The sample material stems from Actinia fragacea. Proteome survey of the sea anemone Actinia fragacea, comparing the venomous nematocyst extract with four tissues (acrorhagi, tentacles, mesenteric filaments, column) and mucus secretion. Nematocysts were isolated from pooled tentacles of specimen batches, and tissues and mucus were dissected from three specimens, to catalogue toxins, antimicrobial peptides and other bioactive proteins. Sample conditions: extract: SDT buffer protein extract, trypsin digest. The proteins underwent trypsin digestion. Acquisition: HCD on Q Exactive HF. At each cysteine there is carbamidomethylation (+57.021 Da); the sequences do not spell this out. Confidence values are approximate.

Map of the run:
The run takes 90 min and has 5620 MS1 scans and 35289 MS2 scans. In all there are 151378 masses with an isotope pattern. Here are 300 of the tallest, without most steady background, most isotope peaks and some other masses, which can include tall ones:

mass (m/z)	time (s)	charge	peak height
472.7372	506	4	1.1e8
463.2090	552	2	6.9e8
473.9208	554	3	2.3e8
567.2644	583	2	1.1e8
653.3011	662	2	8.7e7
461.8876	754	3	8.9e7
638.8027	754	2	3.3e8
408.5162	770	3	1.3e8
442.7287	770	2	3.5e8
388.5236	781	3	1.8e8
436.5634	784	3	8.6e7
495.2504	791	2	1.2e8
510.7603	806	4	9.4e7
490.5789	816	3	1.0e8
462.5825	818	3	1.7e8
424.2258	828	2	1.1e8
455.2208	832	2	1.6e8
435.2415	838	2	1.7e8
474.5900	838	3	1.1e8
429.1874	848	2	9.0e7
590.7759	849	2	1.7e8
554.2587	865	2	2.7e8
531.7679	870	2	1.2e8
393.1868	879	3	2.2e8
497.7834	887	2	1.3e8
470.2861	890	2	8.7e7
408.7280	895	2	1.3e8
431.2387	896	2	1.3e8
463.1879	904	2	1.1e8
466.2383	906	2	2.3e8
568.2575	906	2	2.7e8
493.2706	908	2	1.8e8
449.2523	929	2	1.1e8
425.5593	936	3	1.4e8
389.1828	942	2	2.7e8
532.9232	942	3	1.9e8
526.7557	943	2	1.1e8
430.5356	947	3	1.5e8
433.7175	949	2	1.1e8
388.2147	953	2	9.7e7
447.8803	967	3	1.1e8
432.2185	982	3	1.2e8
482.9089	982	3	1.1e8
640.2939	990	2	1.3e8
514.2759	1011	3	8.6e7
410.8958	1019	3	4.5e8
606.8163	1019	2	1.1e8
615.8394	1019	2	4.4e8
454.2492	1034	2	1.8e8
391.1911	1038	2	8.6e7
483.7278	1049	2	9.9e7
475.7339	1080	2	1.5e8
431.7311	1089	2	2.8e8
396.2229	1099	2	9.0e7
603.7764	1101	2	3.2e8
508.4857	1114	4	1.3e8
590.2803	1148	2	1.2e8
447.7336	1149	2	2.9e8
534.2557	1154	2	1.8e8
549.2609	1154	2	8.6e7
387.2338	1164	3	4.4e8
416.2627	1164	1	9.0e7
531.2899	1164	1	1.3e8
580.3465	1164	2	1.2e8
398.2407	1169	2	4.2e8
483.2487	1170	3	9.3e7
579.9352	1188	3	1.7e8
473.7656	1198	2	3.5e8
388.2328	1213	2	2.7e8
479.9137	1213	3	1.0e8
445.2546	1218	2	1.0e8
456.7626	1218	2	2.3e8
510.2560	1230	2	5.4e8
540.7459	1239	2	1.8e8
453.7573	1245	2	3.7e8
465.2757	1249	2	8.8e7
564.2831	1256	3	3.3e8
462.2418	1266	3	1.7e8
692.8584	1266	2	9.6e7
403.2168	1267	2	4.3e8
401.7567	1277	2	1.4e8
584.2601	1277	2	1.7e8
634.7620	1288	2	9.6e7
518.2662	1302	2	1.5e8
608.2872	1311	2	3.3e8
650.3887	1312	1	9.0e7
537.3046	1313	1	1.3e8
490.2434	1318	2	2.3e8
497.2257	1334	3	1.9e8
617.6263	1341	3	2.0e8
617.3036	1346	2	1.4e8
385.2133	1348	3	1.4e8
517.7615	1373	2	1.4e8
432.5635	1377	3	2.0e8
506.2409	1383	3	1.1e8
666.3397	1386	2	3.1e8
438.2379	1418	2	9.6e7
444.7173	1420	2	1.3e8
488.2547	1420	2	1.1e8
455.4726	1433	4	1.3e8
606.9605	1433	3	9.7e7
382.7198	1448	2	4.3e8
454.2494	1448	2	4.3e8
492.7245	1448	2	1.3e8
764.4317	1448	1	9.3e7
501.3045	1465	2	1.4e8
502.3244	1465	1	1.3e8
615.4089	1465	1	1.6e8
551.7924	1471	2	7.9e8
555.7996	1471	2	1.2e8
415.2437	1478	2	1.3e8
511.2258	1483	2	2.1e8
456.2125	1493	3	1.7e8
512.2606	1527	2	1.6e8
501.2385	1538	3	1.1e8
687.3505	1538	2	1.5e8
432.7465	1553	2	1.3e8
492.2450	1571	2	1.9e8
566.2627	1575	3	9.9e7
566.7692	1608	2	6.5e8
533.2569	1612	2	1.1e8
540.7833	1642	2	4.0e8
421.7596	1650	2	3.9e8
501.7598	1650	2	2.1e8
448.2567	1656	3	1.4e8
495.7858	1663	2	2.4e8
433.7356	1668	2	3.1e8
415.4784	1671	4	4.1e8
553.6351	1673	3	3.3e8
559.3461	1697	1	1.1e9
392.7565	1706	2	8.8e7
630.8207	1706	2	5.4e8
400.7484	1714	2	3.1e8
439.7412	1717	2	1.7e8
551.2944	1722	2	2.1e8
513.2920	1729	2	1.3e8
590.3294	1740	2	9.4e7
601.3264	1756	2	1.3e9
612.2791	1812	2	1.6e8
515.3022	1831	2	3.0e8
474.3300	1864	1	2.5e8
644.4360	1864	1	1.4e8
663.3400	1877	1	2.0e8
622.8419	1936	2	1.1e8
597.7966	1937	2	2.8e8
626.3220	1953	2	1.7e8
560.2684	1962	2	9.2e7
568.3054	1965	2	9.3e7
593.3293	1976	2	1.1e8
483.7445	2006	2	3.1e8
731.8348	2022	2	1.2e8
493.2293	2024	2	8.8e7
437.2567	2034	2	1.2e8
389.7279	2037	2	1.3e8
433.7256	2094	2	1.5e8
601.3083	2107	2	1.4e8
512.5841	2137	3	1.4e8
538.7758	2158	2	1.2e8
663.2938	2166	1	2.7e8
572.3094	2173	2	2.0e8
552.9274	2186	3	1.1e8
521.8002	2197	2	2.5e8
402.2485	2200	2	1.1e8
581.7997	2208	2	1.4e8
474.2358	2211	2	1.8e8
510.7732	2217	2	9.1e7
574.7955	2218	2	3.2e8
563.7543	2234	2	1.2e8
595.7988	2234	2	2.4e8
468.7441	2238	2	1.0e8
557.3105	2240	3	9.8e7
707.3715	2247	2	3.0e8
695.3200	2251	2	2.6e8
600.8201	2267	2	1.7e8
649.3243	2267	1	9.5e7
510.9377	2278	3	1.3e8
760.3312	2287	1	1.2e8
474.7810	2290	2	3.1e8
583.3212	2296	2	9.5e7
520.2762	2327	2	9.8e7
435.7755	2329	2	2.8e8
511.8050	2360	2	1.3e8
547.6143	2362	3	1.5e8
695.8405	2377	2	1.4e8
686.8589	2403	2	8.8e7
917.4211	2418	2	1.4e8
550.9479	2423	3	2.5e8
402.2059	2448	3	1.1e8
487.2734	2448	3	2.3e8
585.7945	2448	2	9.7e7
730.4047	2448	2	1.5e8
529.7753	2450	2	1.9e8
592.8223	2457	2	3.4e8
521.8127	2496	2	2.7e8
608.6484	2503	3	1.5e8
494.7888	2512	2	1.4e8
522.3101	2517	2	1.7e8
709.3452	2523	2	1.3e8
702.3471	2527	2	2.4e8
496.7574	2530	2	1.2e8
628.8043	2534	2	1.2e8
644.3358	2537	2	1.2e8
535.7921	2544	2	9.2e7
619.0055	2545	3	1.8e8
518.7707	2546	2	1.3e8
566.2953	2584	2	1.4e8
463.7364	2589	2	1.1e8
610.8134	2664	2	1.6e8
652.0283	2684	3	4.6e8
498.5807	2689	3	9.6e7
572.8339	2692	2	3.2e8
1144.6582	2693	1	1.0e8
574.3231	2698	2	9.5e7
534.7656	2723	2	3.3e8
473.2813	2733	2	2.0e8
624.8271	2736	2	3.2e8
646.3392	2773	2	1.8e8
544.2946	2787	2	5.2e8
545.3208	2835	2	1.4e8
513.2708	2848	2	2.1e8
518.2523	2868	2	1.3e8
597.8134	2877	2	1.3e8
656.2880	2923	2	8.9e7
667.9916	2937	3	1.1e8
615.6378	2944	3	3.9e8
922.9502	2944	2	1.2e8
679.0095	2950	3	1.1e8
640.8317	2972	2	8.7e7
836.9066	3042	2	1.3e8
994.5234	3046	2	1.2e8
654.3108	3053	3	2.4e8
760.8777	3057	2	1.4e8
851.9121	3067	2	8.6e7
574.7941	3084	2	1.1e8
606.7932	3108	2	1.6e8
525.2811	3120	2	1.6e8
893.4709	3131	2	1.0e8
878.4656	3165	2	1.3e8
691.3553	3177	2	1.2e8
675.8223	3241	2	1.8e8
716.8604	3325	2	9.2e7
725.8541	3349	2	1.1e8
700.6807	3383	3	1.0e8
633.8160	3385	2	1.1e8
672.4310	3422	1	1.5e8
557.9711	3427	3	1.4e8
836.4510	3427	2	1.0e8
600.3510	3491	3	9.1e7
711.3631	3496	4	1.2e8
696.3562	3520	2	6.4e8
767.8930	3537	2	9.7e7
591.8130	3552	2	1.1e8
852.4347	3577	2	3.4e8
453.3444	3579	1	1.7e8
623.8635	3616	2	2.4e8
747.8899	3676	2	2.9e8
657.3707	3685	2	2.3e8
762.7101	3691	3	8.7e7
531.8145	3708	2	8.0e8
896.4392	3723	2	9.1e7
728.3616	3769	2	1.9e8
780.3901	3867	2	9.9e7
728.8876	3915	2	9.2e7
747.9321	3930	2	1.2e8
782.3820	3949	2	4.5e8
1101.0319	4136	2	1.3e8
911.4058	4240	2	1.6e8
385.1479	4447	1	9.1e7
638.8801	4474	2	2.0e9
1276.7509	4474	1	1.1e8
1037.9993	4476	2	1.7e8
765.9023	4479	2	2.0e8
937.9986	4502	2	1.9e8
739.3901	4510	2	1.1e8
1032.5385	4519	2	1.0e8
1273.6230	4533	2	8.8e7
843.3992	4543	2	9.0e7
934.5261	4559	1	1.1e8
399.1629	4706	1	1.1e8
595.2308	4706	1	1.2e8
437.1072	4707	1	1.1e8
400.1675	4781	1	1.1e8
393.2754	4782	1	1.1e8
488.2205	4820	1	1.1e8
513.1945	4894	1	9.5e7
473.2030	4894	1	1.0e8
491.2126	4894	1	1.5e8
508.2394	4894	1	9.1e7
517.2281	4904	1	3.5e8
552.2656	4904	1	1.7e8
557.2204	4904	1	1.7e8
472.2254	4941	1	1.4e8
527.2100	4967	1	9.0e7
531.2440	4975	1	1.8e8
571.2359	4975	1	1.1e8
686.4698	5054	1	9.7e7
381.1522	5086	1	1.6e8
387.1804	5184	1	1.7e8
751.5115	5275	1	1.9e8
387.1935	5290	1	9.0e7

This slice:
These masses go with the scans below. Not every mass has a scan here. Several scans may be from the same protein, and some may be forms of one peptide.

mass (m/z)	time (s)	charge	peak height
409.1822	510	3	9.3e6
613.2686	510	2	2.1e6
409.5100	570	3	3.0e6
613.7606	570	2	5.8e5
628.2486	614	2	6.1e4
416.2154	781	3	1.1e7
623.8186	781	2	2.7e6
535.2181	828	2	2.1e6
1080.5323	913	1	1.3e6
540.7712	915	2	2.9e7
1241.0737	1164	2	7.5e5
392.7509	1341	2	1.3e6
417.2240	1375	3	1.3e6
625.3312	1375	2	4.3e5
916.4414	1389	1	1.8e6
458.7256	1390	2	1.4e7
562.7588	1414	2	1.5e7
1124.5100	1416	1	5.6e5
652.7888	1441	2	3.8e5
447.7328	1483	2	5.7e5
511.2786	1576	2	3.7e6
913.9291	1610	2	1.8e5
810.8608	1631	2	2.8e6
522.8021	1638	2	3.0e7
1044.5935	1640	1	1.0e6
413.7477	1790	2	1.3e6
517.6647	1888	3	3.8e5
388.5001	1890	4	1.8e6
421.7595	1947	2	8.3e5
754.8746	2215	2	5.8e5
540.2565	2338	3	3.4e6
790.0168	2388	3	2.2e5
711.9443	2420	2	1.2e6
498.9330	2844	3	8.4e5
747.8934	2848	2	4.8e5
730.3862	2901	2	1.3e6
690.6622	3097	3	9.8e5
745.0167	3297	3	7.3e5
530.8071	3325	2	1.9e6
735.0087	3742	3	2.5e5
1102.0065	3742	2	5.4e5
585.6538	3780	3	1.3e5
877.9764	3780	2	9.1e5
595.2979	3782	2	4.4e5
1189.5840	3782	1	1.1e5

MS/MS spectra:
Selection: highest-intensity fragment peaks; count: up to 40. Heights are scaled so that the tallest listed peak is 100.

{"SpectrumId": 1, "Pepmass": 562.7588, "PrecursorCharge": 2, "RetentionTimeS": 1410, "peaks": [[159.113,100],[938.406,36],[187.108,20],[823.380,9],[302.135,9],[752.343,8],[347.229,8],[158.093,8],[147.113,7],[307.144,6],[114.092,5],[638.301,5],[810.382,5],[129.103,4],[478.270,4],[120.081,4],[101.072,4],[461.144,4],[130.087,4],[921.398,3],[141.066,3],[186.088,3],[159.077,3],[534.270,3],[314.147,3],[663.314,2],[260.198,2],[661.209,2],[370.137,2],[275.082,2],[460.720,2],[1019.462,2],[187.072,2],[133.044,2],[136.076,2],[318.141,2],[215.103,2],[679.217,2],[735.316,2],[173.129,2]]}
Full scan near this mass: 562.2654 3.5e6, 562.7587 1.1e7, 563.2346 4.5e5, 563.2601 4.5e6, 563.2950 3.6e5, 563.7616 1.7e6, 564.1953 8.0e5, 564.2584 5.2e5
Fragment matches: a2 at 159.113; y8 at 938.406; b2 at 187.108; y7 at 823.380; b3 at 302.135; y6 at 752.343; y3 at 347.229; int. AN-CO at 158.093; y1 at 147.113; y5 at 638.301; y1-H2O at 129.103; y4 at 478.270; int. DANC at 461.144; y1-NH3 at 130.087; int. AN at 186.088; int. DA-CO at 159.077; y2 at 260.198; int. NC at 275.082; y9-H2O at 1019.462; int. DA at 187.072; C(cam) immonium at 133.044; int. VD at 215.103; y6-NH3 at 735.316
Candidates, best first:
  SVDANCMSIK 99%

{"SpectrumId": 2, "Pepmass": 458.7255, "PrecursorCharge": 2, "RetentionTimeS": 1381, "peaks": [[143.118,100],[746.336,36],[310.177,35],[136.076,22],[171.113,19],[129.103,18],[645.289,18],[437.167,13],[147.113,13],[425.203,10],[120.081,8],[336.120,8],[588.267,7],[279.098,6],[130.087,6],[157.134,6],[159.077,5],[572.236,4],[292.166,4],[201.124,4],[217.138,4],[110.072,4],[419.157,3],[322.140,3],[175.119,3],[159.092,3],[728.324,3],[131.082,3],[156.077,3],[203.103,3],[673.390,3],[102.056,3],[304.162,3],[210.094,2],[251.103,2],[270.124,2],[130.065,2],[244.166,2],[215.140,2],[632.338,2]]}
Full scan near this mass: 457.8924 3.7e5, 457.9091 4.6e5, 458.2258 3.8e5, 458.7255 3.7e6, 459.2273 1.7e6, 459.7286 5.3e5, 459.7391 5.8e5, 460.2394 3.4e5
Fragment matches: a2 at 143.118; y6 at 746.336; y2 at 310.177; Y immonium at 136.076; b2 at 171.113; y1-H2O at 129.103; y5 at 645.289; int. TGYD at 437.167; y1 at 147.113; y3 at 425.203; int. GYD at 336.120; y4 at 588.267; int. YD at 279.098; y1-NH3 at 130.087; int. TG at 159.077; y2-H2O at 292.166; int. TGY at 322.140; y6-H2O at 728.324; int. TG-CO at 131.082; int. YD-CO at 251.103; a3 at 244.166; int. IT at 215.140
Candidates, best first:
  GITGYDYK 99%

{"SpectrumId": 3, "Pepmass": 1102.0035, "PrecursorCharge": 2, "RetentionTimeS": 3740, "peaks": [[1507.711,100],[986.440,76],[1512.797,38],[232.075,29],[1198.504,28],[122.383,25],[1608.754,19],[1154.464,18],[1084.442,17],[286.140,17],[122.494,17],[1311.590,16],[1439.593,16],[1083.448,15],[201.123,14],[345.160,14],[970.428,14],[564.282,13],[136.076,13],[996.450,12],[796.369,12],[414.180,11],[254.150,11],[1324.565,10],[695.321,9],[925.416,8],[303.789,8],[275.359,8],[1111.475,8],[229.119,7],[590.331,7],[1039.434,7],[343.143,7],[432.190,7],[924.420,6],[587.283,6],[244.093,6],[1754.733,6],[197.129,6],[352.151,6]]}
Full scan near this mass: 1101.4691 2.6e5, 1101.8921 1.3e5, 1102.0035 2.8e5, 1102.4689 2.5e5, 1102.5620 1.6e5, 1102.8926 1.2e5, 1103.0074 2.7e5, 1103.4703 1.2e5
Fragment matches: y15 at 1507.711; b2 at 232.075; y12 at 1198.504; y16 at 1608.754; y13 at 1311.590; int. LS at 201.123; b3 at 345.160; y6 at 564.282; Y immonium at 136.076; y10 at 996.450; y8 at 796.369; b4-H2O at 414.180; y7 at 695.321; y9 at 925.416; y11 at 1111.475; b4 at 432.190; int. PV at 197.129; int. SYT at 352.151
Candidates, best first:
  ACLSYTPVISDAETMGTAGMK 90%

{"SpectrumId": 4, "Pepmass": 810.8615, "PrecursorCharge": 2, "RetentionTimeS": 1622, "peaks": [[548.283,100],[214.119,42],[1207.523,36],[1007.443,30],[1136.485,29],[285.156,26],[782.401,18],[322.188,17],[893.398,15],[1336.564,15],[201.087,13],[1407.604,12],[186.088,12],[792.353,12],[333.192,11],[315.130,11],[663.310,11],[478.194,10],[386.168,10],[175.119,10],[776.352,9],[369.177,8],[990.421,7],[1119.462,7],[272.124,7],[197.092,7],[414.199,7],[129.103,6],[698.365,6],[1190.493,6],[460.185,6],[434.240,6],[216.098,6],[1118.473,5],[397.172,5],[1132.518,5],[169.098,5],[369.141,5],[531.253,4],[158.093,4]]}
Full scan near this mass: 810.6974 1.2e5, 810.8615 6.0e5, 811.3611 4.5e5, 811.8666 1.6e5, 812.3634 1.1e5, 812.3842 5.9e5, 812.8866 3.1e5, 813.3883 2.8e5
Fragment matches: y1 at 175.119; y7 at 776.352; b2 at 216.098; y11 at 1132.518; y1-NH3 at 158.093
Candidates, best first:
  TNSGEGDAIGDSIDNR 90%

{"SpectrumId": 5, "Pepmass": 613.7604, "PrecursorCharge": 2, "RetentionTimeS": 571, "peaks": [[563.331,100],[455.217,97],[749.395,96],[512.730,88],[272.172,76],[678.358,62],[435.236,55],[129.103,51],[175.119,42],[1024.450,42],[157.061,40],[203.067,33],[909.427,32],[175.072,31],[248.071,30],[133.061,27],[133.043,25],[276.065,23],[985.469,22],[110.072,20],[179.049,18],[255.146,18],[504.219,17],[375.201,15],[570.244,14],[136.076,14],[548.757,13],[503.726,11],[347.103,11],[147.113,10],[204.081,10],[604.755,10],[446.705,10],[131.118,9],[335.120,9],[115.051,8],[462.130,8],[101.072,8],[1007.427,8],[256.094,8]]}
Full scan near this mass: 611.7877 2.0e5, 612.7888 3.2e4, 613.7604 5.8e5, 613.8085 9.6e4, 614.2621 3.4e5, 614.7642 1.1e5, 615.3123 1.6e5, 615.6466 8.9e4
Fragment matches: y4 at 563.331; y7²⁺ at 455.217; y6 at 749.395; y8²⁺ at 512.730; y2 at 272.172; y5 at 678.358; y3 at 435.236; y1 at 175.119; y8 at 1024.450; b2 at 203.067; y7 at 909.427; a2 at 175.072; int. N(+0.98)C-CO at 248.071; C(cam) immonium at 133.043; int. N(+0.98)C at 276.065; y2-NH3 at 255.146; y8-NH3²⁺ at 504.219; y6²⁺ at 375.201; y9²⁺ at 570.244; Y immonium at 136.076; y8-H2O²⁺ at 503.726; int. N(+0.98)CA at 347.103; p-H2O²⁺ at 604.755; y7-NH3²⁺ at 446.705; int. DN(+0.98)CA at 462.130; y8-NH3 at 1007.427
Candidates, best first:
  SDN(+0.98)CADKYPR 99%

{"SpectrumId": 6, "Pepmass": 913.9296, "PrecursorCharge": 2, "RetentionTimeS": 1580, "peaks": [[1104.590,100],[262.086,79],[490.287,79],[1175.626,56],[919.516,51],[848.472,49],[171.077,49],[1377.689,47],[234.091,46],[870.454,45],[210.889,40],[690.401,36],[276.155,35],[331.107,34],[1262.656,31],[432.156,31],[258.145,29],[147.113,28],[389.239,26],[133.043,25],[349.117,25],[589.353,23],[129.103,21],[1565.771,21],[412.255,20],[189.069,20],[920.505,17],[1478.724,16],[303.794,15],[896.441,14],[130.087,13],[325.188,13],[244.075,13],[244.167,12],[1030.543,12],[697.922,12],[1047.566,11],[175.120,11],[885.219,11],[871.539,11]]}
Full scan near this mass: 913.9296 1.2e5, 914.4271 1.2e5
Fragment matches: y11 at 1104.590; b2 at 262.086; y4 at 490.287; y12 at 1175.626; y9 at 919.516; y8 at 848.472; y14 at 1377.689; a2 at 234.091; y6 at 690.401; y2 at 276.155; b3-H2O at 331.107; y13 at 1262.656; b4-H2O at 432.156; y2-H2O at 258.145; y1 at 147.113; y3 at 389.239; a1 at 133.043; b3 at 349.117; y5 at 589.353; y1-H2O at 129.103; y16 at 1565.771; y15 at 1478.724; y1-NH3 at 130.087; b2-H2O at 244.075; y10-NH3 at 1030.543; y10 at 1047.566
Candidates, best first:
  CTSTN(+0.98)SAGQASATVTIEK 99%

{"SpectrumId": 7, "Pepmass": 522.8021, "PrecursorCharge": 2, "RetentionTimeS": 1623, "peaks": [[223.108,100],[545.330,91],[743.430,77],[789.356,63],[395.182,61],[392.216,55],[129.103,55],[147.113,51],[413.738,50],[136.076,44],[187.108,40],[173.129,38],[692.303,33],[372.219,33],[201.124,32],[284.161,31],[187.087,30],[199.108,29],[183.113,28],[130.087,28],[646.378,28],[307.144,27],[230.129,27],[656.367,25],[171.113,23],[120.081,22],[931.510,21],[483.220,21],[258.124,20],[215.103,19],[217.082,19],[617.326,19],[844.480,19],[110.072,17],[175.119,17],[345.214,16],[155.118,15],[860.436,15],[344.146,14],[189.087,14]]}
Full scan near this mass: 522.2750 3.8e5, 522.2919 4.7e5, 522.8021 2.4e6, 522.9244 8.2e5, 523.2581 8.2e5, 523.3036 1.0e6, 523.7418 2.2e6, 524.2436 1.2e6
Fragment matches: y5 at 545.330; y7 at 743.430; y1-H2O at 129.103; y1 at 147.113; y8-H2O²⁺ at 413.738; a2 at 173.129; y7²⁺ at 372.219; b2 at 201.124; b3-H2O at 284.161; b2-H2O at 183.113; y1-NH3 at 130.087; y6 at 646.378; y9 at 931.510; y8 at 844.480
Candidates, best first:
  LSTPTPSTLK 99%

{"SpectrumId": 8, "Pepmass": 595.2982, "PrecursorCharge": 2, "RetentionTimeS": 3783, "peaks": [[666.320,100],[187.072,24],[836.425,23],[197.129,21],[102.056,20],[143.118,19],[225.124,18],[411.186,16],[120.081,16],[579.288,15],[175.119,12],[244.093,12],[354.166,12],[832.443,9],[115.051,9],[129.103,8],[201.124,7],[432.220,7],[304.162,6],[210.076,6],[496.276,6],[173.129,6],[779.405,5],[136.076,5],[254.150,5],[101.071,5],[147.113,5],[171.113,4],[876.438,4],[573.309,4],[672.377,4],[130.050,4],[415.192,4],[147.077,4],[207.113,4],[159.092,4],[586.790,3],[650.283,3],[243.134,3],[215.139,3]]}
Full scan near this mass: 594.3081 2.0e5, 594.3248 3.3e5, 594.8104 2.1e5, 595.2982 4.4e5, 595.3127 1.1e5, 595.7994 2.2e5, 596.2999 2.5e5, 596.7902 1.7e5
Fragment matches: y5 at 666.320; int. EG at 187.072; y7 at 836.425; a2 at 197.129; E immonium at 102.056; int. GI-CO at 143.118; b2 at 225.124; b4 at 411.186; F immonium at 120.081; y4 at 579.288; y1 at 175.119; b3 at 354.166; int. IS at 201.124; y3 at 432.220; y2 at 304.162; int. IS-CO at 173.129; y6 at 779.405; Q immonium at 101.071; int. GI at 171.113; y3-NH3 at 415.192; b2-H2O at 207.113; int. LE at 243.134; int. LE-CO at 215.139
Candidates, best first:
  (-17.03)-QLEGISFQER 99%

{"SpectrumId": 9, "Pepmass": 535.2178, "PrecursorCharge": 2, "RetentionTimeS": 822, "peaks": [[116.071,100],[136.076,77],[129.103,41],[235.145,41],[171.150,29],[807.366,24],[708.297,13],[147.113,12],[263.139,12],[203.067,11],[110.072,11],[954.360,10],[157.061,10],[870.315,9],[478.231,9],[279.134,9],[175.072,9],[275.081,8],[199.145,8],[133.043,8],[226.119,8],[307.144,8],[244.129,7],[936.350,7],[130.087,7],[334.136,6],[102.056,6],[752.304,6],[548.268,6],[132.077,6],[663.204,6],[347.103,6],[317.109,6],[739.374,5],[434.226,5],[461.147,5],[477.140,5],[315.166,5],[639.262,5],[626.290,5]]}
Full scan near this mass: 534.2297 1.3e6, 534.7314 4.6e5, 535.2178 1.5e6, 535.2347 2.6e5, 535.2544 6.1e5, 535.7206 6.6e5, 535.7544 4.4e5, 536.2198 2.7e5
Fragment matches: y1 at 116.071; Y immonium at 136.076; b2 at 203.067; b8 at 954.360; int. ADKY at 478.231; y2 at 279.134; a2 at 175.072; int. NC at 275.081; C(cam) immonium at 133.043; int. DK at 244.129; b8-H2O at 936.350; b6 at 663.204; int. CAD at 347.103; b3 at 317.109; int. DNCA at 461.147; b4 at 477.140; int. ADK at 315.166
Candidates, best first:
  SDNCADKYP 99%

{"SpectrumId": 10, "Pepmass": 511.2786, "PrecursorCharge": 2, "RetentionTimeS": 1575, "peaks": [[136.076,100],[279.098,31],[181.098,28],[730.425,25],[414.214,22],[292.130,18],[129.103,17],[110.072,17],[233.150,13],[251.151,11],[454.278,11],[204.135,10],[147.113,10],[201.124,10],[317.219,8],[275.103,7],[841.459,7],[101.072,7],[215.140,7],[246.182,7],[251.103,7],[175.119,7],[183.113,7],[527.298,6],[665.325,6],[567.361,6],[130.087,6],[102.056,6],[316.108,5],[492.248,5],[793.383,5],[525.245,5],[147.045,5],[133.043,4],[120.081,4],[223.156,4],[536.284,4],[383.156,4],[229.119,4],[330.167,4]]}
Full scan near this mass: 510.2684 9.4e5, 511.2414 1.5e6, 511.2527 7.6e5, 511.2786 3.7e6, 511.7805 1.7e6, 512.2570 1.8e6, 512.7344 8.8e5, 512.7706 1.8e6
Fragment matches: Y immonium at 136.076; y6 at 730.425; int. YLH at 414.214; b2 at 292.130; y1-H2O at 129.103; H immonium at 110.072; int. LH at 251.151; y4 at 454.278; y2 at 204.135; y1 at 147.113; y3 at 317.219; b2-NH3 at 275.103; y7-NH3 at 841.459; Q immonium at 101.072; int. YLHI at 527.298; y5 at 567.361; y1-NH3 at 130.087; int. LH-CO at 223.156
Candidates, best first:
  YQYLHIGK 99%

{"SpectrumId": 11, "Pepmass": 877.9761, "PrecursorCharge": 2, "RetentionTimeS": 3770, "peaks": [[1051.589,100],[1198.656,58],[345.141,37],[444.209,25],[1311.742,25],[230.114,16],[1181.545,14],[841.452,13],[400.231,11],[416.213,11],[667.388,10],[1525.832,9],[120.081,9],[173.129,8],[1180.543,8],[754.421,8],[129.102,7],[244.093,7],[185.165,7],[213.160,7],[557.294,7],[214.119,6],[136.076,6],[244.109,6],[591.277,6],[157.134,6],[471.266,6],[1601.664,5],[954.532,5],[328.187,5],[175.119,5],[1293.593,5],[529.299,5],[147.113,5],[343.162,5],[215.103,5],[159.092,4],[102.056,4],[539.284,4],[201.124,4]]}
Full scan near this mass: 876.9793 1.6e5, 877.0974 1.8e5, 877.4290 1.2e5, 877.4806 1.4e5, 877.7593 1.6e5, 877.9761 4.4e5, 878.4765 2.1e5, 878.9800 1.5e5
Fragment matches: y11 at 1051.589; y12 at 1198.656; b3 at 345.141; b4 at 444.209; y13 at 1311.742; b2 at 230.114; y9 at 841.452; y4 at 400.231; a4 at 416.213; y7 at 667.388; y15 at 1525.832; F immonium at 120.081; int. LS-CO at 173.129; y8 at 754.421; int. QD at 244.093; int. VI-CO at 185.165; int. VI at 213.160; b5 at 557.294; y5 at 471.266; y10 at 954.532; int. DVI at 328.187; y1 at 175.119; a5 at 529.299; int. QDV at 343.162; int. DV at 215.103; b5-H2O at 539.284; int. LS at 201.124
Candidates, best first:
  TQDVIFPLSSPVAPAGR 99%

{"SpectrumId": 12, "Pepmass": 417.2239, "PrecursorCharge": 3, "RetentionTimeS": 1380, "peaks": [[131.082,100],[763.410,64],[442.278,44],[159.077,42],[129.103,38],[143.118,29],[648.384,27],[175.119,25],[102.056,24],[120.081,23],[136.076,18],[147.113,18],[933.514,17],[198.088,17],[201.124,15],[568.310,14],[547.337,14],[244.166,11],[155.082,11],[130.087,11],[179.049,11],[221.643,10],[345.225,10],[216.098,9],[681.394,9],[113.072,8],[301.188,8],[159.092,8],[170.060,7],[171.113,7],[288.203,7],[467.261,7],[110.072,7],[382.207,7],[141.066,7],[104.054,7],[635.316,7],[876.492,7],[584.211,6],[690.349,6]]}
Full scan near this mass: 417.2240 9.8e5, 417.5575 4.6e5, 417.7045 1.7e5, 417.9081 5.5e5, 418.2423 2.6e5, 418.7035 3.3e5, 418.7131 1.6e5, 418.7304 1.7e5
Fragment matches: a2 at 131.082; y6 at 763.410; b2 at 159.077; y1-H2O at 129.103; int. GI-CO at 143.118; y5 at 648.384; F immonium at 120.081; y1 at 147.113; y8 at 933.514; b3-H2O at 198.088; y4 at 547.337; y2 at 244.166; y1-NH3 at 130.087; b3 at 216.098; int. GI at 171.113; y8²⁺ at 467.261; y6²⁺ at 382.207; b2-H2O at 141.066; y7 at 876.492
Candidates, best first:
  SAGTGIDTFRPK 99%

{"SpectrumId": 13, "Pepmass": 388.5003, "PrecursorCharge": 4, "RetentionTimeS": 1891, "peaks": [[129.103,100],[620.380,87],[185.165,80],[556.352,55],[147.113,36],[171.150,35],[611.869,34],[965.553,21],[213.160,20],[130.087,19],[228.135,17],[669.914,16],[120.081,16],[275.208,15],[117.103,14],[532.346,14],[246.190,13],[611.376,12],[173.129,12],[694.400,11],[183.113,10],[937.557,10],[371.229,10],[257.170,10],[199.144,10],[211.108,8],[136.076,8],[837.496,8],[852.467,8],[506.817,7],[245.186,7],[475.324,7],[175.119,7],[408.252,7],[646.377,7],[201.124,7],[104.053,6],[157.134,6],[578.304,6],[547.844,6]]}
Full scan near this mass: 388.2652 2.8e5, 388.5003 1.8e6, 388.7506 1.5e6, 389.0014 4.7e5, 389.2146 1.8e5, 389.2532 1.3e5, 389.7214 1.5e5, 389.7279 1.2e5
Fragment matches: y1-H2O at 129.103; y11²⁺ at 620.380; a2 at 185.165; y10²⁺ at 556.352; y1 at 147.113; int. VV-CO at 171.150; y11-NH3²⁺ at 611.869; b2 at 213.160; y1-NH3 at 130.087; int. VQ at 228.135; y12²⁺ at 669.914; y2 at 275.208; y5 at 532.346; y11-H2O²⁺ at 611.376; int. SL-CO at 173.129; int. SL-H2O at 183.113; int. LGSL at 371.229; int. VV at 199.144; y9²⁺ at 506.817; y4 at 475.324; int. SL at 201.124; y10-NH3²⁺ at 547.844
Candidates, best first:
  LVVQVRPNLGSLKK 99%

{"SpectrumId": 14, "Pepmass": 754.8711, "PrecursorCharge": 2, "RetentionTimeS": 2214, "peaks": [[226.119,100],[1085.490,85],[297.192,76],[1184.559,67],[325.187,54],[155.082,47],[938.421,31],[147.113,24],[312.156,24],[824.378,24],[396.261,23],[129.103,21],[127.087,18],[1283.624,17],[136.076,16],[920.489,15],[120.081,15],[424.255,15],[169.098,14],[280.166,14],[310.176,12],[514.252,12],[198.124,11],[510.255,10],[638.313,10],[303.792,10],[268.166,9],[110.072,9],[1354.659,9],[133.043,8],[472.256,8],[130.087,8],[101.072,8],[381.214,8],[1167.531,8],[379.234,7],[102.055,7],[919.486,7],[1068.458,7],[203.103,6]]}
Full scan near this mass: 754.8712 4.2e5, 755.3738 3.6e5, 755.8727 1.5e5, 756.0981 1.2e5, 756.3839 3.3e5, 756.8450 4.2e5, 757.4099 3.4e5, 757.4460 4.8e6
Fragment matches: b3 at 226.119; y9 at 1085.490; a4 at 297.192; y10 at 1184.559; b4 at 325.187; b2 at 155.082; y8 at 938.421; y1 at 147.113; y7 at 824.378; a5 at 396.261; y1-H2O at 129.103; a2 at 127.087; y11 at 1283.624; Y immonium at 136.076; F immonium at 120.081; b5 at 424.255; int. PA at 169.098; y2 at 310.176; a3 at 198.124; y4 at 510.255; y5 at 638.313; int. PAV at 268.166; y12 at 1354.659; y1-NH3 at 130.087; Q immonium at 101.072; y3 at 381.214; y10-NH3 at 1167.531; E immonium at 102.055; y9-NH3 at 1068.458
Candidates, best first:
  GPAVVFNGEQEAYK 99%

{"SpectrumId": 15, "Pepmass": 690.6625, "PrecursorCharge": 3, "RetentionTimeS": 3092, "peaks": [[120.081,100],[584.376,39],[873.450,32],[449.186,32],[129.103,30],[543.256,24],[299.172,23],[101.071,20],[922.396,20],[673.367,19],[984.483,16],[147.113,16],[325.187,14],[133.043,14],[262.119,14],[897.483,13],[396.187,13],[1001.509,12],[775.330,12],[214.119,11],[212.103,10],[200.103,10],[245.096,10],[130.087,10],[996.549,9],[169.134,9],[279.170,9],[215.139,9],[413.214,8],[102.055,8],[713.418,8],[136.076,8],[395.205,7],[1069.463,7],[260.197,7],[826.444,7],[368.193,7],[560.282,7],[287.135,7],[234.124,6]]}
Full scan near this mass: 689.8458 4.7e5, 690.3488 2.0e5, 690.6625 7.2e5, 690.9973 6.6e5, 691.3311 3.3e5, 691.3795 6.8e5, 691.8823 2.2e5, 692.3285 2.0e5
Fragment matches: F immonium at 120.081; y5 at 584.376; y7 at 873.450; y1-H2O at 129.103; Q immonium at 101.071; b7 at 922.396; y8-NH3 at 984.483; y1 at 147.113; int. PNL at 325.187; C(cam) immonium at 133.043; y8 at 1001.509; b6 at 775.330; int. PN at 212.103; y1-NH3 at 130.087; E immonium at 102.055; y6 at 713.418; b8 at 1069.463; y2 at 260.197
Candidates, best first:
  IKDEECFFQCEPNLIK 99%

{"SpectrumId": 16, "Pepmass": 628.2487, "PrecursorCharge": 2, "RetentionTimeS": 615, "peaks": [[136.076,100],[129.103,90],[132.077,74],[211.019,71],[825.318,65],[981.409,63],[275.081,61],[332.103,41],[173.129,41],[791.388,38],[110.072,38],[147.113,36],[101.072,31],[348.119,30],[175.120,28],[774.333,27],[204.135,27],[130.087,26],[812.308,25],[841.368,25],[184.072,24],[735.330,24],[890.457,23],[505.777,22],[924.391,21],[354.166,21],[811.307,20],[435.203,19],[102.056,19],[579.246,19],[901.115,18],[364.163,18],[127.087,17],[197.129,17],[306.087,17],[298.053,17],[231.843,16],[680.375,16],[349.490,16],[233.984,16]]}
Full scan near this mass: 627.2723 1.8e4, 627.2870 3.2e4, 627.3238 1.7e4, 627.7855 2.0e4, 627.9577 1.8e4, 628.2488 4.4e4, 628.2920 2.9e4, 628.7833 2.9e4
Fragment matches: y1-H2O at 129.103; y7 at 825.318; y9 at 981.409; b2 at 275.081; b3 at 332.103; y1 at 147.113; y2 at 204.135; y1-NH3 at 130.087; y8 at 924.391; y4 at 435.203; E immonium at 102.056; y3 at 364.163
Candidates, best first:
  NCGVTCEACGK 99%

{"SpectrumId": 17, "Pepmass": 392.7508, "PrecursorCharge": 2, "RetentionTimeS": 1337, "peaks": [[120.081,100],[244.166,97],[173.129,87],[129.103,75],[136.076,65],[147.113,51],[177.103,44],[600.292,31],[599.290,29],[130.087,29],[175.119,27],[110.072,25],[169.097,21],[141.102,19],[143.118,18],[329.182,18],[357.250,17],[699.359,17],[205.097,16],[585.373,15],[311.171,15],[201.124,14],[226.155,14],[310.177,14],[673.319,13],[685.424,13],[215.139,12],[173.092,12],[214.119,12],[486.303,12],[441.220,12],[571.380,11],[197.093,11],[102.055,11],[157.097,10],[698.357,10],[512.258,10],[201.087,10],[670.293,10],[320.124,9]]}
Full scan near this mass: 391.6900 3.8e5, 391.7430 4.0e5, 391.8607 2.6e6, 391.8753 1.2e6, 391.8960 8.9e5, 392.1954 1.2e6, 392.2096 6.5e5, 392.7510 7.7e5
Fragment matches: y2 at 244.166; y1-H2O at 129.103; y1 at 147.113; y1-NH3 at 130.087; y3 at 357.250; y2-H2O at 226.155
Candidates, best first:
  TPTKLPK 30%

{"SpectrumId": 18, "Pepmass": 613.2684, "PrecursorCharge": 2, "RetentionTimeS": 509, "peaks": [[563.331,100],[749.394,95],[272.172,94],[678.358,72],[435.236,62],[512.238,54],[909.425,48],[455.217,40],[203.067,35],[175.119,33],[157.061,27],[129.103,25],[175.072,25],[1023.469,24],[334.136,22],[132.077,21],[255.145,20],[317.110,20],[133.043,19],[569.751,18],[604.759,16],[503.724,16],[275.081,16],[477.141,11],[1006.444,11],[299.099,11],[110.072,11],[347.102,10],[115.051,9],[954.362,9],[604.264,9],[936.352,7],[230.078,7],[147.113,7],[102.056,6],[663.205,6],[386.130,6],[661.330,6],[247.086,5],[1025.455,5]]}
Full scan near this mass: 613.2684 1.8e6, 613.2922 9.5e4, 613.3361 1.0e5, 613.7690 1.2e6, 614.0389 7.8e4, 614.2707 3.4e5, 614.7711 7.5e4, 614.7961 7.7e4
Relative to scan 5, the neutral mass is about 0.98 Da lighter. The peaks in common include scan 5's y1, y2, y3, y4, y5, y6, y7 and y7²⁺. Shifted by that mass, divided by the ion's charge: scan 5's y8 to 1023.469, y8²⁺ to 512.238, y9²⁺ to 569.751.
Fragment matches: y4 at 563.331; y6 at 749.394; y2 at 272.172; y5 at 678.358; y3 at 435.236; y8²⁺ at 512.238; y7 at 909.425; y7²⁺ at 455.217; b2 at 203.067; y1 at 175.119; a2 at 175.072; y8 at 1023.469; y2-NH3 at 255.145; b3 at 317.110; C(cam) immonium at 133.043; y9²⁺ at 569.751; p-NH3²⁺ at 604.759; y8-NH3²⁺ at 503.724; int. NC at 275.081; b4 at 477.141; y8-NH3 at 1006.444; b3-H2O at 299.099; int. CAD at 347.102; b8 at 954.362; p-H2O²⁺ at 604.264; b8-H2O at 936.352; int. DN at 230.078; b6 at 663.205; y5-NH3 at 661.330; int. NC-CO at 247.086
Candidates, best first:
  SDNCADKYPR 99%

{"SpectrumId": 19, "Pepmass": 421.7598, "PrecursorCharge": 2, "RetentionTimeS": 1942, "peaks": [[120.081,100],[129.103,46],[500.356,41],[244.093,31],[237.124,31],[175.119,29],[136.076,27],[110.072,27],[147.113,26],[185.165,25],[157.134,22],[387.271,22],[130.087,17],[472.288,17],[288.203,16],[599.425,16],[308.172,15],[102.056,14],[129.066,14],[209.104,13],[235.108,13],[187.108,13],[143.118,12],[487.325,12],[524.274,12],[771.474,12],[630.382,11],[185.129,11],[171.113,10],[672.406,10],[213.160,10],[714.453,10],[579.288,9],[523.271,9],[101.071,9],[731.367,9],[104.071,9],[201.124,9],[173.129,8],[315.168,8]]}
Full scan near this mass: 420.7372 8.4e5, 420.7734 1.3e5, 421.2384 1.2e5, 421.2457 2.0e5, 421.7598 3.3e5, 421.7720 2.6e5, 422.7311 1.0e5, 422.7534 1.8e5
Fragment matches: y4 at 500.356; b3 at 244.093; y1 at 175.119; y3 at 387.271; y2 at 288.203; y5 at 599.425; b2 at 129.066; y7 at 771.474; y6 at 714.453; a2 at 101.071
Candidates, best first:
  AGDVLVIR 99%

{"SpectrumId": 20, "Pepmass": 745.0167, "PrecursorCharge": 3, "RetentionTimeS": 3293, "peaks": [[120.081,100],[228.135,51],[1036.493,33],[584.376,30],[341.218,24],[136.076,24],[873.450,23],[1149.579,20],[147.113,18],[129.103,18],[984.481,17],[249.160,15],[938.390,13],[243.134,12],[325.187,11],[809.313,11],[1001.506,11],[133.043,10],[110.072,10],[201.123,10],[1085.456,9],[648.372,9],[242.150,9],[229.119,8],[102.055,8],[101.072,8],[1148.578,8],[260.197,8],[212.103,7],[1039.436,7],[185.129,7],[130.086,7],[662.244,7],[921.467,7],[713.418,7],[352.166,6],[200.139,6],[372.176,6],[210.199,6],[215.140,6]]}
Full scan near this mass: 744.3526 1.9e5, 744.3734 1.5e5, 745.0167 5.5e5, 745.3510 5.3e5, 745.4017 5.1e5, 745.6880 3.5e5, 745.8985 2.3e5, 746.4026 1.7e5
Against scan 15, this peptide measures about 163.06 Da heavier. Recurring here: scan 15's y1, y2, y5, y6, y7 and y8. Moved by the same mass: scan 15's b6 to 938.390 (b7 here), b7 to 1085.456 (b8 here).
Fragment matches: F immonium at 120.081; int. NL at 228.135; y5 at 584.376; int. NLI at 341.218; Y immonium at 136.076; y7 at 873.450; y1 at 147.113; y1-H2O at 129.103; y8-NH3 at 984.481; a2 at 249.160; b7 at 938.390; int. PNL at 325.187; y8 at 1001.506; C(cam) immonium at 133.043; b8 at 1085.456; E immonium at 102.055; Q immonium at 101.072; y9 at 1148.578; y2 at 260.197; int. PN at 212.103; y1-NH3 at 130.086; y6 at 713.418; int. NL-CO at 200.139
Candidates, best first:
  YIKDEECFFQCEPNLIK 99%

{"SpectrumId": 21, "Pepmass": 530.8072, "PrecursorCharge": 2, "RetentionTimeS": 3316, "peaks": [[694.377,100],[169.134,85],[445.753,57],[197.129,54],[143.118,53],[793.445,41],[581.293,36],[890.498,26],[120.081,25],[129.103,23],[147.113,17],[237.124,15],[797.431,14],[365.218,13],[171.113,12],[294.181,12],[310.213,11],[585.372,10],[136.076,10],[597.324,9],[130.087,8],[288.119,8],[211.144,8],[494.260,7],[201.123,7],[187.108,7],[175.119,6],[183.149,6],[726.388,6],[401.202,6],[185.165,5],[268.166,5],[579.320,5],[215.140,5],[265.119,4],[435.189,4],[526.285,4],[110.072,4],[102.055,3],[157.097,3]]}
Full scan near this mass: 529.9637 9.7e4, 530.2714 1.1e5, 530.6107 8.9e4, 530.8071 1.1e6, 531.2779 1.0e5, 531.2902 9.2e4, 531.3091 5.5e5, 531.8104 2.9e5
Fragment matches: y6 at 694.377; int. PV-CO at 169.134; y8²⁺ at 445.753; int. PV at 197.129; a2 at 143.118; y7 at 793.445; y5 at 581.293; y8 at 890.498; F immonium at 120.081; y1-H2O at 129.103; y1 at 147.113; y3 at 365.218; b2 at 171.113; y2 at 294.181; int. LPV at 310.213; int. PVISEA at 597.324; y1-NH3 at 130.087; int. SEA at 288.119; int. LP at 211.144; y4 at 494.260; int. IS at 201.123; int. LP-CO at 183.149; int. ISEA at 401.202; b3 at 268.166; int. SEAF at 435.189; int. PVISE at 526.285; E immonium at 102.055
Candidates, best first:
  GLPVISEAFK 99%

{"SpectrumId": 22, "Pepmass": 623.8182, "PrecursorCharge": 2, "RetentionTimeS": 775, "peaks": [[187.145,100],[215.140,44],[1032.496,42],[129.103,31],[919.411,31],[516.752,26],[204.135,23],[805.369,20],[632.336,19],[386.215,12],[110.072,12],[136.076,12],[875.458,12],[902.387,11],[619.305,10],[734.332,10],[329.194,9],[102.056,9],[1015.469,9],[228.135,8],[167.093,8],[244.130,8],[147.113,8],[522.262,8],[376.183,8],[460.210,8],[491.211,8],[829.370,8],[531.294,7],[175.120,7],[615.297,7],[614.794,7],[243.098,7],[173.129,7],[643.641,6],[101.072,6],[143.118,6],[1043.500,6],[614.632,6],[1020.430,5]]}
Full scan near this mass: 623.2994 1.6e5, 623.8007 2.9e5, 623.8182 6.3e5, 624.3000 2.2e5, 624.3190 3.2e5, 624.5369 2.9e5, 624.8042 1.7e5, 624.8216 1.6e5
Fragment matches: a2 at 187.145; b2 at 215.140; y10 at 1032.496; y1-H2O at 129.103; y9 at 919.411; y10²⁺ at 516.752; y2 at 204.135; y8 at 805.369; y9-NH3 at 902.387; y6 at 619.305; y7 at 734.332; y10-NH3 at 1015.469; int. LN at 228.135; int. DK at 244.130; y1 at 147.113; y4 at 376.183; y9²⁺ at 460.210; y5 at 491.211; b10 at 1043.500
Candidates, best first:
  TILNADKDGDGK 99%

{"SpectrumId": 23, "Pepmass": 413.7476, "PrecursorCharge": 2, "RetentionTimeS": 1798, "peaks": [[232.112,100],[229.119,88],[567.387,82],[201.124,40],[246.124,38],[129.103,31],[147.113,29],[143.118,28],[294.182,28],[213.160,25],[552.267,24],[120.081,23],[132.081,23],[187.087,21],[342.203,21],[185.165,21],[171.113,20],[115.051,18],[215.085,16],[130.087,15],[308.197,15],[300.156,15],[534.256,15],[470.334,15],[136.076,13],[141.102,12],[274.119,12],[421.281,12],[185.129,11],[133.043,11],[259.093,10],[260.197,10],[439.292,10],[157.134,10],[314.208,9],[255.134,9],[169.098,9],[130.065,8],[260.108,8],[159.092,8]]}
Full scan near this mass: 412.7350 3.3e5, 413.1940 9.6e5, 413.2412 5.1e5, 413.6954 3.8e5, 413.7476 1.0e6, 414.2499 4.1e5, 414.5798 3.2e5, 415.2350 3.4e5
Fragment matches: a2 at 232.112; y5 at 567.387; y1-H2O at 129.103; y1 at 147.113; y1-NH3 at 130.087; int. PIP at 308.197; y4 at 470.334; int. PIPI at 421.281; a1 at 133.043; y2 at 260.197; b2 at 260.108
Candidates, best first:
  CVPIPIK 85%

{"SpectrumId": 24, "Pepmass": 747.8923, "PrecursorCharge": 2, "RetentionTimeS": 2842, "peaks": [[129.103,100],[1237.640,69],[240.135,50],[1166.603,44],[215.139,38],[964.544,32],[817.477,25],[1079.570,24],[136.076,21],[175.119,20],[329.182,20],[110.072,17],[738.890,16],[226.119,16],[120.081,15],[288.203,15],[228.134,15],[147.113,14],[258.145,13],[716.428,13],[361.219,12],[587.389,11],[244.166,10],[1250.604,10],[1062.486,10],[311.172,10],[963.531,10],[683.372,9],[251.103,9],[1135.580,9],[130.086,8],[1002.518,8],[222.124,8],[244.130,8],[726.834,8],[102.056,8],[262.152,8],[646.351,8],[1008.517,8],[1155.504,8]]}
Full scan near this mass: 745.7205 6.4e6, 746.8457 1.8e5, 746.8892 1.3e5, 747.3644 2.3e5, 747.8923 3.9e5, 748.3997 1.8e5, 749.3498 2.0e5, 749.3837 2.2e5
Fragment matches: y11 at 1237.640; b2-H2O at 240.135; y10 at 1166.603; y8 at 964.544; y7 at 817.477; y9 at 1079.570; y1 at 175.119; b3 at 329.182; p-H2O²⁺ at 738.890; F immonium at 120.081; b2 at 258.145; y6 at 716.428; y3 at 361.219; y5 at 587.389; b3-H2O at 311.172; y12²⁺ at 683.372; a1 at 102.056; y2 at 262.152
Candidates, best first:
  EKASDFTELIVSR 99%

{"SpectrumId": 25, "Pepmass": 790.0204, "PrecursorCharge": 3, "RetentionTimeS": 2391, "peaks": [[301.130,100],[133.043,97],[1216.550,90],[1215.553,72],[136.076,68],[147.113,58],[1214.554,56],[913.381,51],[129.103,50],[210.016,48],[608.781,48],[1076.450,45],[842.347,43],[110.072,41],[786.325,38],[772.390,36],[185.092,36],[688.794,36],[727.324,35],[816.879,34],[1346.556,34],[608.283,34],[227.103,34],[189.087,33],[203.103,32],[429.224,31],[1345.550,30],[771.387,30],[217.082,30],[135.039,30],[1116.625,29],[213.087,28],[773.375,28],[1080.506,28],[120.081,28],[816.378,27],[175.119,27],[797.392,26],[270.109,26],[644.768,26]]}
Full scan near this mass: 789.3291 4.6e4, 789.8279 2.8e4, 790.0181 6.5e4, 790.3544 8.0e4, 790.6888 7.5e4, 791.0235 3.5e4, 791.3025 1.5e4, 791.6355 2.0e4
Fragment matches: b2 at 301.130; C(cam) immonium at 133.043; Y immonium at 136.076; y1 at 147.113; y7 at 913.381; y1-H2O at 129.103; y8 at 1076.450; y6 at 842.347; H immonium at 110.072; y13²⁺ at 786.325; y5 at 727.324; y11 iso1 at 1346.556; b3 at 429.224; y11 at 1345.550; b10 at 1080.506; F immonium at 120.081; b7 at 797.392; int. GPD at 270.109; y10²⁺ at 644.768
Candidates, best first:
  YHKPSPSPEGPDYADCFSWK 99%

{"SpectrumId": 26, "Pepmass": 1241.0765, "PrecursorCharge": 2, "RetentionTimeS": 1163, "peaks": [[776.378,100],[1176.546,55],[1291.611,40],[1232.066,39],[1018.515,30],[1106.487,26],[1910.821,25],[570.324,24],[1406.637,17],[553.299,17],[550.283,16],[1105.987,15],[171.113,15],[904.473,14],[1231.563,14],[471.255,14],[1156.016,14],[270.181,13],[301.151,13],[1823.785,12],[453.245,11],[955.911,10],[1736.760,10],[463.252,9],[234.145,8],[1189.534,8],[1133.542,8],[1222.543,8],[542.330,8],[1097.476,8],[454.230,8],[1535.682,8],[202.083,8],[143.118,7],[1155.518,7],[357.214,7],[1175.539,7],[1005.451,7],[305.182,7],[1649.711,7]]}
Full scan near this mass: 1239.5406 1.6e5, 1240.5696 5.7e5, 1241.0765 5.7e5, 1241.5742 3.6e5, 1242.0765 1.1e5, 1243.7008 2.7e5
Fragment matches: none
Candidates, best first: not identified

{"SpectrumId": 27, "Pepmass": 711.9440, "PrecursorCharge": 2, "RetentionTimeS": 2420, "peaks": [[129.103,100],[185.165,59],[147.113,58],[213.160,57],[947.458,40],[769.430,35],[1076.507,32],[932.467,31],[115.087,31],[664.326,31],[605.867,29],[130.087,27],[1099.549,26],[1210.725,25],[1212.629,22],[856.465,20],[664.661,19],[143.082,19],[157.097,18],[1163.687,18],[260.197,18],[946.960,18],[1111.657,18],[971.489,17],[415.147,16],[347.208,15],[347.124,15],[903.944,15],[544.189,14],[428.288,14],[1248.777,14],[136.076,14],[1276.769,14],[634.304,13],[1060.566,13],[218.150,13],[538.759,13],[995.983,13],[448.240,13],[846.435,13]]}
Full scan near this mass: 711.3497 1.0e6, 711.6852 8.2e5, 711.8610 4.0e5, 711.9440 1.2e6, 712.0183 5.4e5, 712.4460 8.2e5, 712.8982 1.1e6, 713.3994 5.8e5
Relative to scan 13, this peptide measures about 128.10 Da lighter. Shared peaks include that scan's b2 and y1. Shifted by that mass, divided by the ion's charge: that scan's y12²⁺ to 605.867 (y11²⁺ here).
Fragment matches: y1-H2O at 129.103; a2 at 185.165; y1 at 147.113; b2 at 213.160; y11²⁺ at 605.867; y1-NH3 at 130.087; y11 at 1210.725; b11 at 1163.687; y2 at 260.197; y10 at 1111.657; a12 at 1248.777; b12 at 1276.769
Candidates, best first:
  LVVQVRPNLGSLK 70%

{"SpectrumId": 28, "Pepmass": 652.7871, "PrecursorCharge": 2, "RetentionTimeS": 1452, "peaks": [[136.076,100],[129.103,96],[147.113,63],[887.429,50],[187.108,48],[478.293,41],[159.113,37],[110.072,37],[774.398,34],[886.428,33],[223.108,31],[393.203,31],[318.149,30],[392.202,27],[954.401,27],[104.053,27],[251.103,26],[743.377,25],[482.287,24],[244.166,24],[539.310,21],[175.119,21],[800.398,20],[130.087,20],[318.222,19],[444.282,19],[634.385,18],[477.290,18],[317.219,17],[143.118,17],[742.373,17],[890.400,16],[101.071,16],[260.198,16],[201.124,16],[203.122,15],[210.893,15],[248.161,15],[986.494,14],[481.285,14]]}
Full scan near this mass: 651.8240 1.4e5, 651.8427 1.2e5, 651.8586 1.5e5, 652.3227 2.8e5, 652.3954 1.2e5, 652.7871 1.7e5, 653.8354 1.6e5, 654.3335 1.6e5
Fragment matches: Y immonium at 136.076; y1-H2O at 129.103; y1 at 147.113; a2 at 223.108; y8 at 954.401; M immonium at 104.053; b2 at 251.103; y1-NH3 at 130.087; y8-CH4SO at 890.400; y2 at 260.198
Candidates, best first:
  YSVDANCM(+15.99)SIK isolated at M+1 60%

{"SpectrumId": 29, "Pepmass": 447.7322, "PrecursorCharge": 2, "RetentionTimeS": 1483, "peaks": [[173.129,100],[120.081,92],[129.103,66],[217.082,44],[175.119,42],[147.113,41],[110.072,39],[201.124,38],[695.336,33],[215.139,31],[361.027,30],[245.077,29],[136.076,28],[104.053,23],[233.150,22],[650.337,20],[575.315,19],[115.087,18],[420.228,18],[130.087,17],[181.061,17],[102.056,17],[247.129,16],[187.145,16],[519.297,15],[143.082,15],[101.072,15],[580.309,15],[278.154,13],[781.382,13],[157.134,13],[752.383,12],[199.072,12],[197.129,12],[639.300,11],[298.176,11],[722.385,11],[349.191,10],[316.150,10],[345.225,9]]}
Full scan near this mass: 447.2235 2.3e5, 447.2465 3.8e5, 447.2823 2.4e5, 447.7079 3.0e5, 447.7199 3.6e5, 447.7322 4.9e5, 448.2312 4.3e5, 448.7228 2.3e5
Fragment matches: F immonium at 120.081; y1-H2O at 129.103; y1 at 147.113; a2 at 115.087; y1-NH3 at 130.087; E immonium at 102.056; b2 at 143.082; y6 at 752.383; y5 at 639.300
Candidates, best first:
  AALEEFSK 90%

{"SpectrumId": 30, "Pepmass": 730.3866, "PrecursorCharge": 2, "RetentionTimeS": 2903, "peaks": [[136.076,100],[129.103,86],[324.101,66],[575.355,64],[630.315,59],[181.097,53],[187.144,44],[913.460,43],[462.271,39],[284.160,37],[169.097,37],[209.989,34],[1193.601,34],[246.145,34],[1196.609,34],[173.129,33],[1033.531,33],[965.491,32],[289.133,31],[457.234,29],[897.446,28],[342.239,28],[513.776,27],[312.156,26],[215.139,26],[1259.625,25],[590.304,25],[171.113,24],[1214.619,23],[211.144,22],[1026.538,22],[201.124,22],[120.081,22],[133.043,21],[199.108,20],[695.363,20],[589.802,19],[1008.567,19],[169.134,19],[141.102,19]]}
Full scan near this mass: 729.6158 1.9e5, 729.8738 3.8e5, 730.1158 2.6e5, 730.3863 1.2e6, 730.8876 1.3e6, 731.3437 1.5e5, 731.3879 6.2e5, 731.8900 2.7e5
Fragment matches: Y immonium at 136.076; b2 at 324.101; int. PGPPLI at 575.355; b8 at 913.460; int. PGPPL at 462.271; y3 at 246.145; b11-H2O at 1196.609; b8²⁺ at 457.234; b9²⁺ at 513.776; b11 at 1214.619; b9 at 1026.538; C(cam) immonium at 133.043; y11 at 1008.567
Candidates, best first:
  YCKPGPPLISTIGG 80%

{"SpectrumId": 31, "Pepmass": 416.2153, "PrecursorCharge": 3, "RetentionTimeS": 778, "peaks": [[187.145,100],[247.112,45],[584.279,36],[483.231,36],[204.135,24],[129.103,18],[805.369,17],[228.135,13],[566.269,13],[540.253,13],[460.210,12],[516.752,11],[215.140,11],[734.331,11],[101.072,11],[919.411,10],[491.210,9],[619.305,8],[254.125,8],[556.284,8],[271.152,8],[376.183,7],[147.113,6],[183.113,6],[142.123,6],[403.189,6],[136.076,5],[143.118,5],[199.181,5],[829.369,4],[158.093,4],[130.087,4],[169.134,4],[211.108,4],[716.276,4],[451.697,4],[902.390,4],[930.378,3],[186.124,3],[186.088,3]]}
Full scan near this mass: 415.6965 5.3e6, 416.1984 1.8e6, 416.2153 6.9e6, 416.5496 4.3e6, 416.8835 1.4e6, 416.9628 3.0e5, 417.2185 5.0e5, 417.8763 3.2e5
Same neutral mass as scan 22, in a different charge state and at about the same time. Shared peaks include that scan's y4, y5, y6, y7, y8, y9, y9²⁺ and y10²⁺.
Fragment matches: a2 at 187.145; y2 at 204.135; y1-H2O at 129.103; y8 at 805.369; int. LN at 228.135; y9²⁺ at 460.210; y10²⁺ at 516.752; b2 at 215.140; y7 at 734.331; y9 at 919.411; y5 at 491.210; y6 at 619.305; y4 at 376.183; y1 at 147.113; y8²⁺ at 403.189; int. NA-CO at 158.093; y1-NH3 at 130.087; y9-NH3²⁺ at 451.697; y9-NH3 at 902.390; y2-H2O at 186.124; int. NA at 186.088
Candidates, best first:
  TILNADKDGDGK 99%

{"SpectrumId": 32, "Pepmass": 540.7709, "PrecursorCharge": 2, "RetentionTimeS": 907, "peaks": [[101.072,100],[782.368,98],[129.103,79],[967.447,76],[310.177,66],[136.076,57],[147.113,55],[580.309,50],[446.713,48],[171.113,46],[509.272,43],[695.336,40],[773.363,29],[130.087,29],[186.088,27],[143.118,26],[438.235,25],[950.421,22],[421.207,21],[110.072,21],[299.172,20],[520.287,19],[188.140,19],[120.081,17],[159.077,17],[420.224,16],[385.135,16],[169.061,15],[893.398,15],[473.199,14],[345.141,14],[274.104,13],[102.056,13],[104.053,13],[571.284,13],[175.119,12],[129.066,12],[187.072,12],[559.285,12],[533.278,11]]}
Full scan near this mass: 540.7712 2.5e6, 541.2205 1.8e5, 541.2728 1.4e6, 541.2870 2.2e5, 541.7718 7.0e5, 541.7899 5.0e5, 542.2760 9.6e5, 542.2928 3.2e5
Fragment matches: Q immonium at 101.072; y7 at 782.368; y1-H2O at 129.103; y9 at 967.447; y2 at 310.177; Y immonium at 136.076; y1 at 147.113; y5 at 580.309; y8-H2O²⁺ at 446.713; b2 at 171.113; y4 at 509.272; y6 at 695.336; y1-NH3 at 130.087; int. GQ at 186.088; a2 at 143.118; y3 at 438.235; y9-NH3 at 950.421; y3-NH3 at 421.207; b3 at 299.172; int. DA-CO at 159.077; y3-H2O at 420.224; y8-NH3 at 893.398; int. SDAA at 345.141; int. SDA at 274.104; int. DA at 187.072
Candidates, best first:
  LGQSDAAQYK 99%

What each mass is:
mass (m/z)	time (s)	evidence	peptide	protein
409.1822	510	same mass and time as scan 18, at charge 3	SDNCADKYPR	Uncharacterized protein LOC116306328 (A0A6P8IYH9)
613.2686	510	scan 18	SDNCADKYPR	Uncharacterized protein LOC116306328 (A0A6P8IYH9)
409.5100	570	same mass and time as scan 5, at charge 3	SDN(+0.98)CADKYPR	Uncharacterized protein LOC116306328 (A0A6P8IYH9)
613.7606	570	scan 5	SDN(+0.98)CADKYPR	Uncharacterized protein LOC116306328 (A0A6P8IYH9)
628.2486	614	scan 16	NCGVTCEACGK	Uncharacterized protein LOC116306328 (A0A6P8IYH9)
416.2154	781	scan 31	TILNADKDGDGK	Calcineurin subunit B type 1 (A0A6P8HR40)
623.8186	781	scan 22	TILNADKDGDGK	Calcineurin subunit B type 1 (A0A6P8HR40)
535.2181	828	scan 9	SDNCADKYP	Uncharacterized protein LOC116306328 (A0A6P8IYH9)
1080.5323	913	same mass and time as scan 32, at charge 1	LGQSDAAQYK	Fasciclin-2-like isoform X1 (A0A6P8ILU3)
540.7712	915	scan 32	LGQSDAAQYK	Fasciclin-2-like isoform X1 (A0A6P8ILU3)
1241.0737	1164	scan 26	unknown	-
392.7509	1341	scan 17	TPTKLPK (only a guess)	-
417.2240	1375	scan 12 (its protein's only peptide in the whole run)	SAGTGIDTFRPK	Transcobalamin-2-like (A0A6P8HXQ5) (rests on one peptide)
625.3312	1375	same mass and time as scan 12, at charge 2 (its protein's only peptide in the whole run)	SAGTGIDTFRPK	Transcobalamin-2-like (A0A6P8HXQ5) (rests on one peptide)
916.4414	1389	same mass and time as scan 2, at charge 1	GITGYDYK	Fasciclin-2-like isoform X1 (A0A6P8ILU3)
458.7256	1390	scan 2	GITGYDYK	Fasciclin-2-like isoform X1 (A0A6P8ILU3)
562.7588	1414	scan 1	SVDANCMSIK	Fasciclin-2-like isoform X1 (A0A6P8ILU3)
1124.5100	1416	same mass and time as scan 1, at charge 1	SVDANCMSIK	Fasciclin-2-like isoform X1 (A0A6P8ILU3)
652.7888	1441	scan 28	YSVDANCM(+15.99)SIK isolated at M+1 (uncertain)	Fasciclin-2-like isoform X1 (A0A6P8ILU3), if the peptide is right
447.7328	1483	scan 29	AALEEFSK	SWI/SNF complex subunit SMARCC2-like (A0A6P8H2M2)
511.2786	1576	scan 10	YQYLHIGK	Fasciclin-2-like isoform X1 (A0A6P8ILU3)
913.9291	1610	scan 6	CTSTN(+0.98)SAGQASATVTIEK	Fasciclin-2-like isoform X1 (A0A6P8ILU3)
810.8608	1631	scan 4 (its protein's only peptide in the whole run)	TNSGEGDAIGDSIDNR	CLIP-associating protein 1-like isoform X1 (A0A6P8IK23) (rests on one peptide)
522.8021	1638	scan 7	LSTPTPSTLK	Fasciclin-2-like isoform X1 (A0A6P8ILU3)
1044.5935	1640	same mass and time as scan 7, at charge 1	LSTPTPSTLK	Fasciclin-2-like isoform X1 (A0A6P8ILU3)
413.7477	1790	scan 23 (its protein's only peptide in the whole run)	CVPIPIK	Uncharacterized protein LOC116295406 (A0A6P8I2E1) (rests on one peptide)
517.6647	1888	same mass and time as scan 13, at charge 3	LVVQVRPNLGSLKK	Fasciclin-2-like isoform X1 (A0A6P8ILU3)
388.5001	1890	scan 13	LVVQVRPNLGSLKK	Fasciclin-2-like isoform X1 (A0A6P8ILU3)
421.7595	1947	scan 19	AGDVLVIR	dihydroxy-acid dehydratase (A0A6P8IVZ7)
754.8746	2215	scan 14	GPAVVFNGEQEAYK	dihydroxy-acid dehydratase (A0A6P8IVZ7)
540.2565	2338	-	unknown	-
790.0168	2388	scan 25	YHKPSPSPEGPDYADCFSWK	Folate receptor gamma-like (A0A6P8IER8)
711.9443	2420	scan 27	LVVQVRPNLGSLK (uncertain)	Fasciclin-2-like isoform X1 (A0A6P8ILU3), if the peptide is right
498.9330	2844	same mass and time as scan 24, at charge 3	EKASDFTELIVSR	Reticulon-like protein (A0A6P8HLT4)
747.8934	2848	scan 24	EKASDFTELIVSR	Reticulon-like protein (A0A6P8HLT4)
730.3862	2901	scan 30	YCKPGPPLISTIGG (uncertain)	Fasciclin-2-like isoform X1 (A0A6P8ILU3), if the peptide is right
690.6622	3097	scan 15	IKDEECFFQCEPNLIK	Folate receptor gamma-like (A0A6P8IER8)
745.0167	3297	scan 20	YIKDEECFFQCEPNLIK	Folate receptor gamma-like (A0A6P8IER8)
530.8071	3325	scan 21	GLPVISEAFK	Dipeptidyl peptidase 2-like (A0A6P8ILP8)
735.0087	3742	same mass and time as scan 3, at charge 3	ACLSYTPVISDAETMGTAGMK	dihydroxy-acid dehydratase (A0A6P8IVZ7)
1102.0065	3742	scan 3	ACLSYTPVISDAETMGTAGMK	dihydroxy-acid dehydratase (A0A6P8IVZ7)
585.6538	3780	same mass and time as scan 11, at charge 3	TQDVIFPLSSPVAPAGR	dihydroxy-acid dehydratase (A0A6P8IVZ7)
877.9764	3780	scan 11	TQDVIFPLSSPVAPAGR	dihydroxy-acid dehydratase (A0A6P8IVZ7)
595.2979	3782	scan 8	(-17.03)-QLEGISFQER	Protein D2-like (A0A6P8HEJ6)
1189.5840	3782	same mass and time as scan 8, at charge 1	(-17.03)-QLEGISFQER	Protein D2-like (A0A6P8HEJ6)

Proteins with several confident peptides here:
- Scans 1, 2, 6, 7, 10, 13 and 32: 7 peptides of Fasciclin-2-like isoform X1 (LOC116302270, A0A6P8ILU3, Actinia tenebrosa). These scans cover residues 117-138, 219-236, 270-279 and 281-308 of its 831 residues. Scans 27, 28 and 30 may belong here too.
- Scans 3, 11, 14 and 19: 4 peptides of dihydroxy-acid dehydratase (LOC116304635, A0A6P8IVZ7, Actinia tenebrosa). These scans cover residues 60-80, 359-375, 404-417 and 426-433 of its 554 residues.
- Scans 5, 9, 16 and 18: 3 peptides of Uncharacterized protein LOC116306328 (LOC116306328, A0A6P8IYH9, Actinia tenebrosa). These scans cover residues 25-34 and 54-64 of its 103 residues.
- Scans 15, 20 and 25: 3 peptides of Folate receptor gamma-like (LOC116300011, A0A6P8IER8, Actinia tenebrosa). These scans cover residues 37-56 and 95-111 of its 237 residues.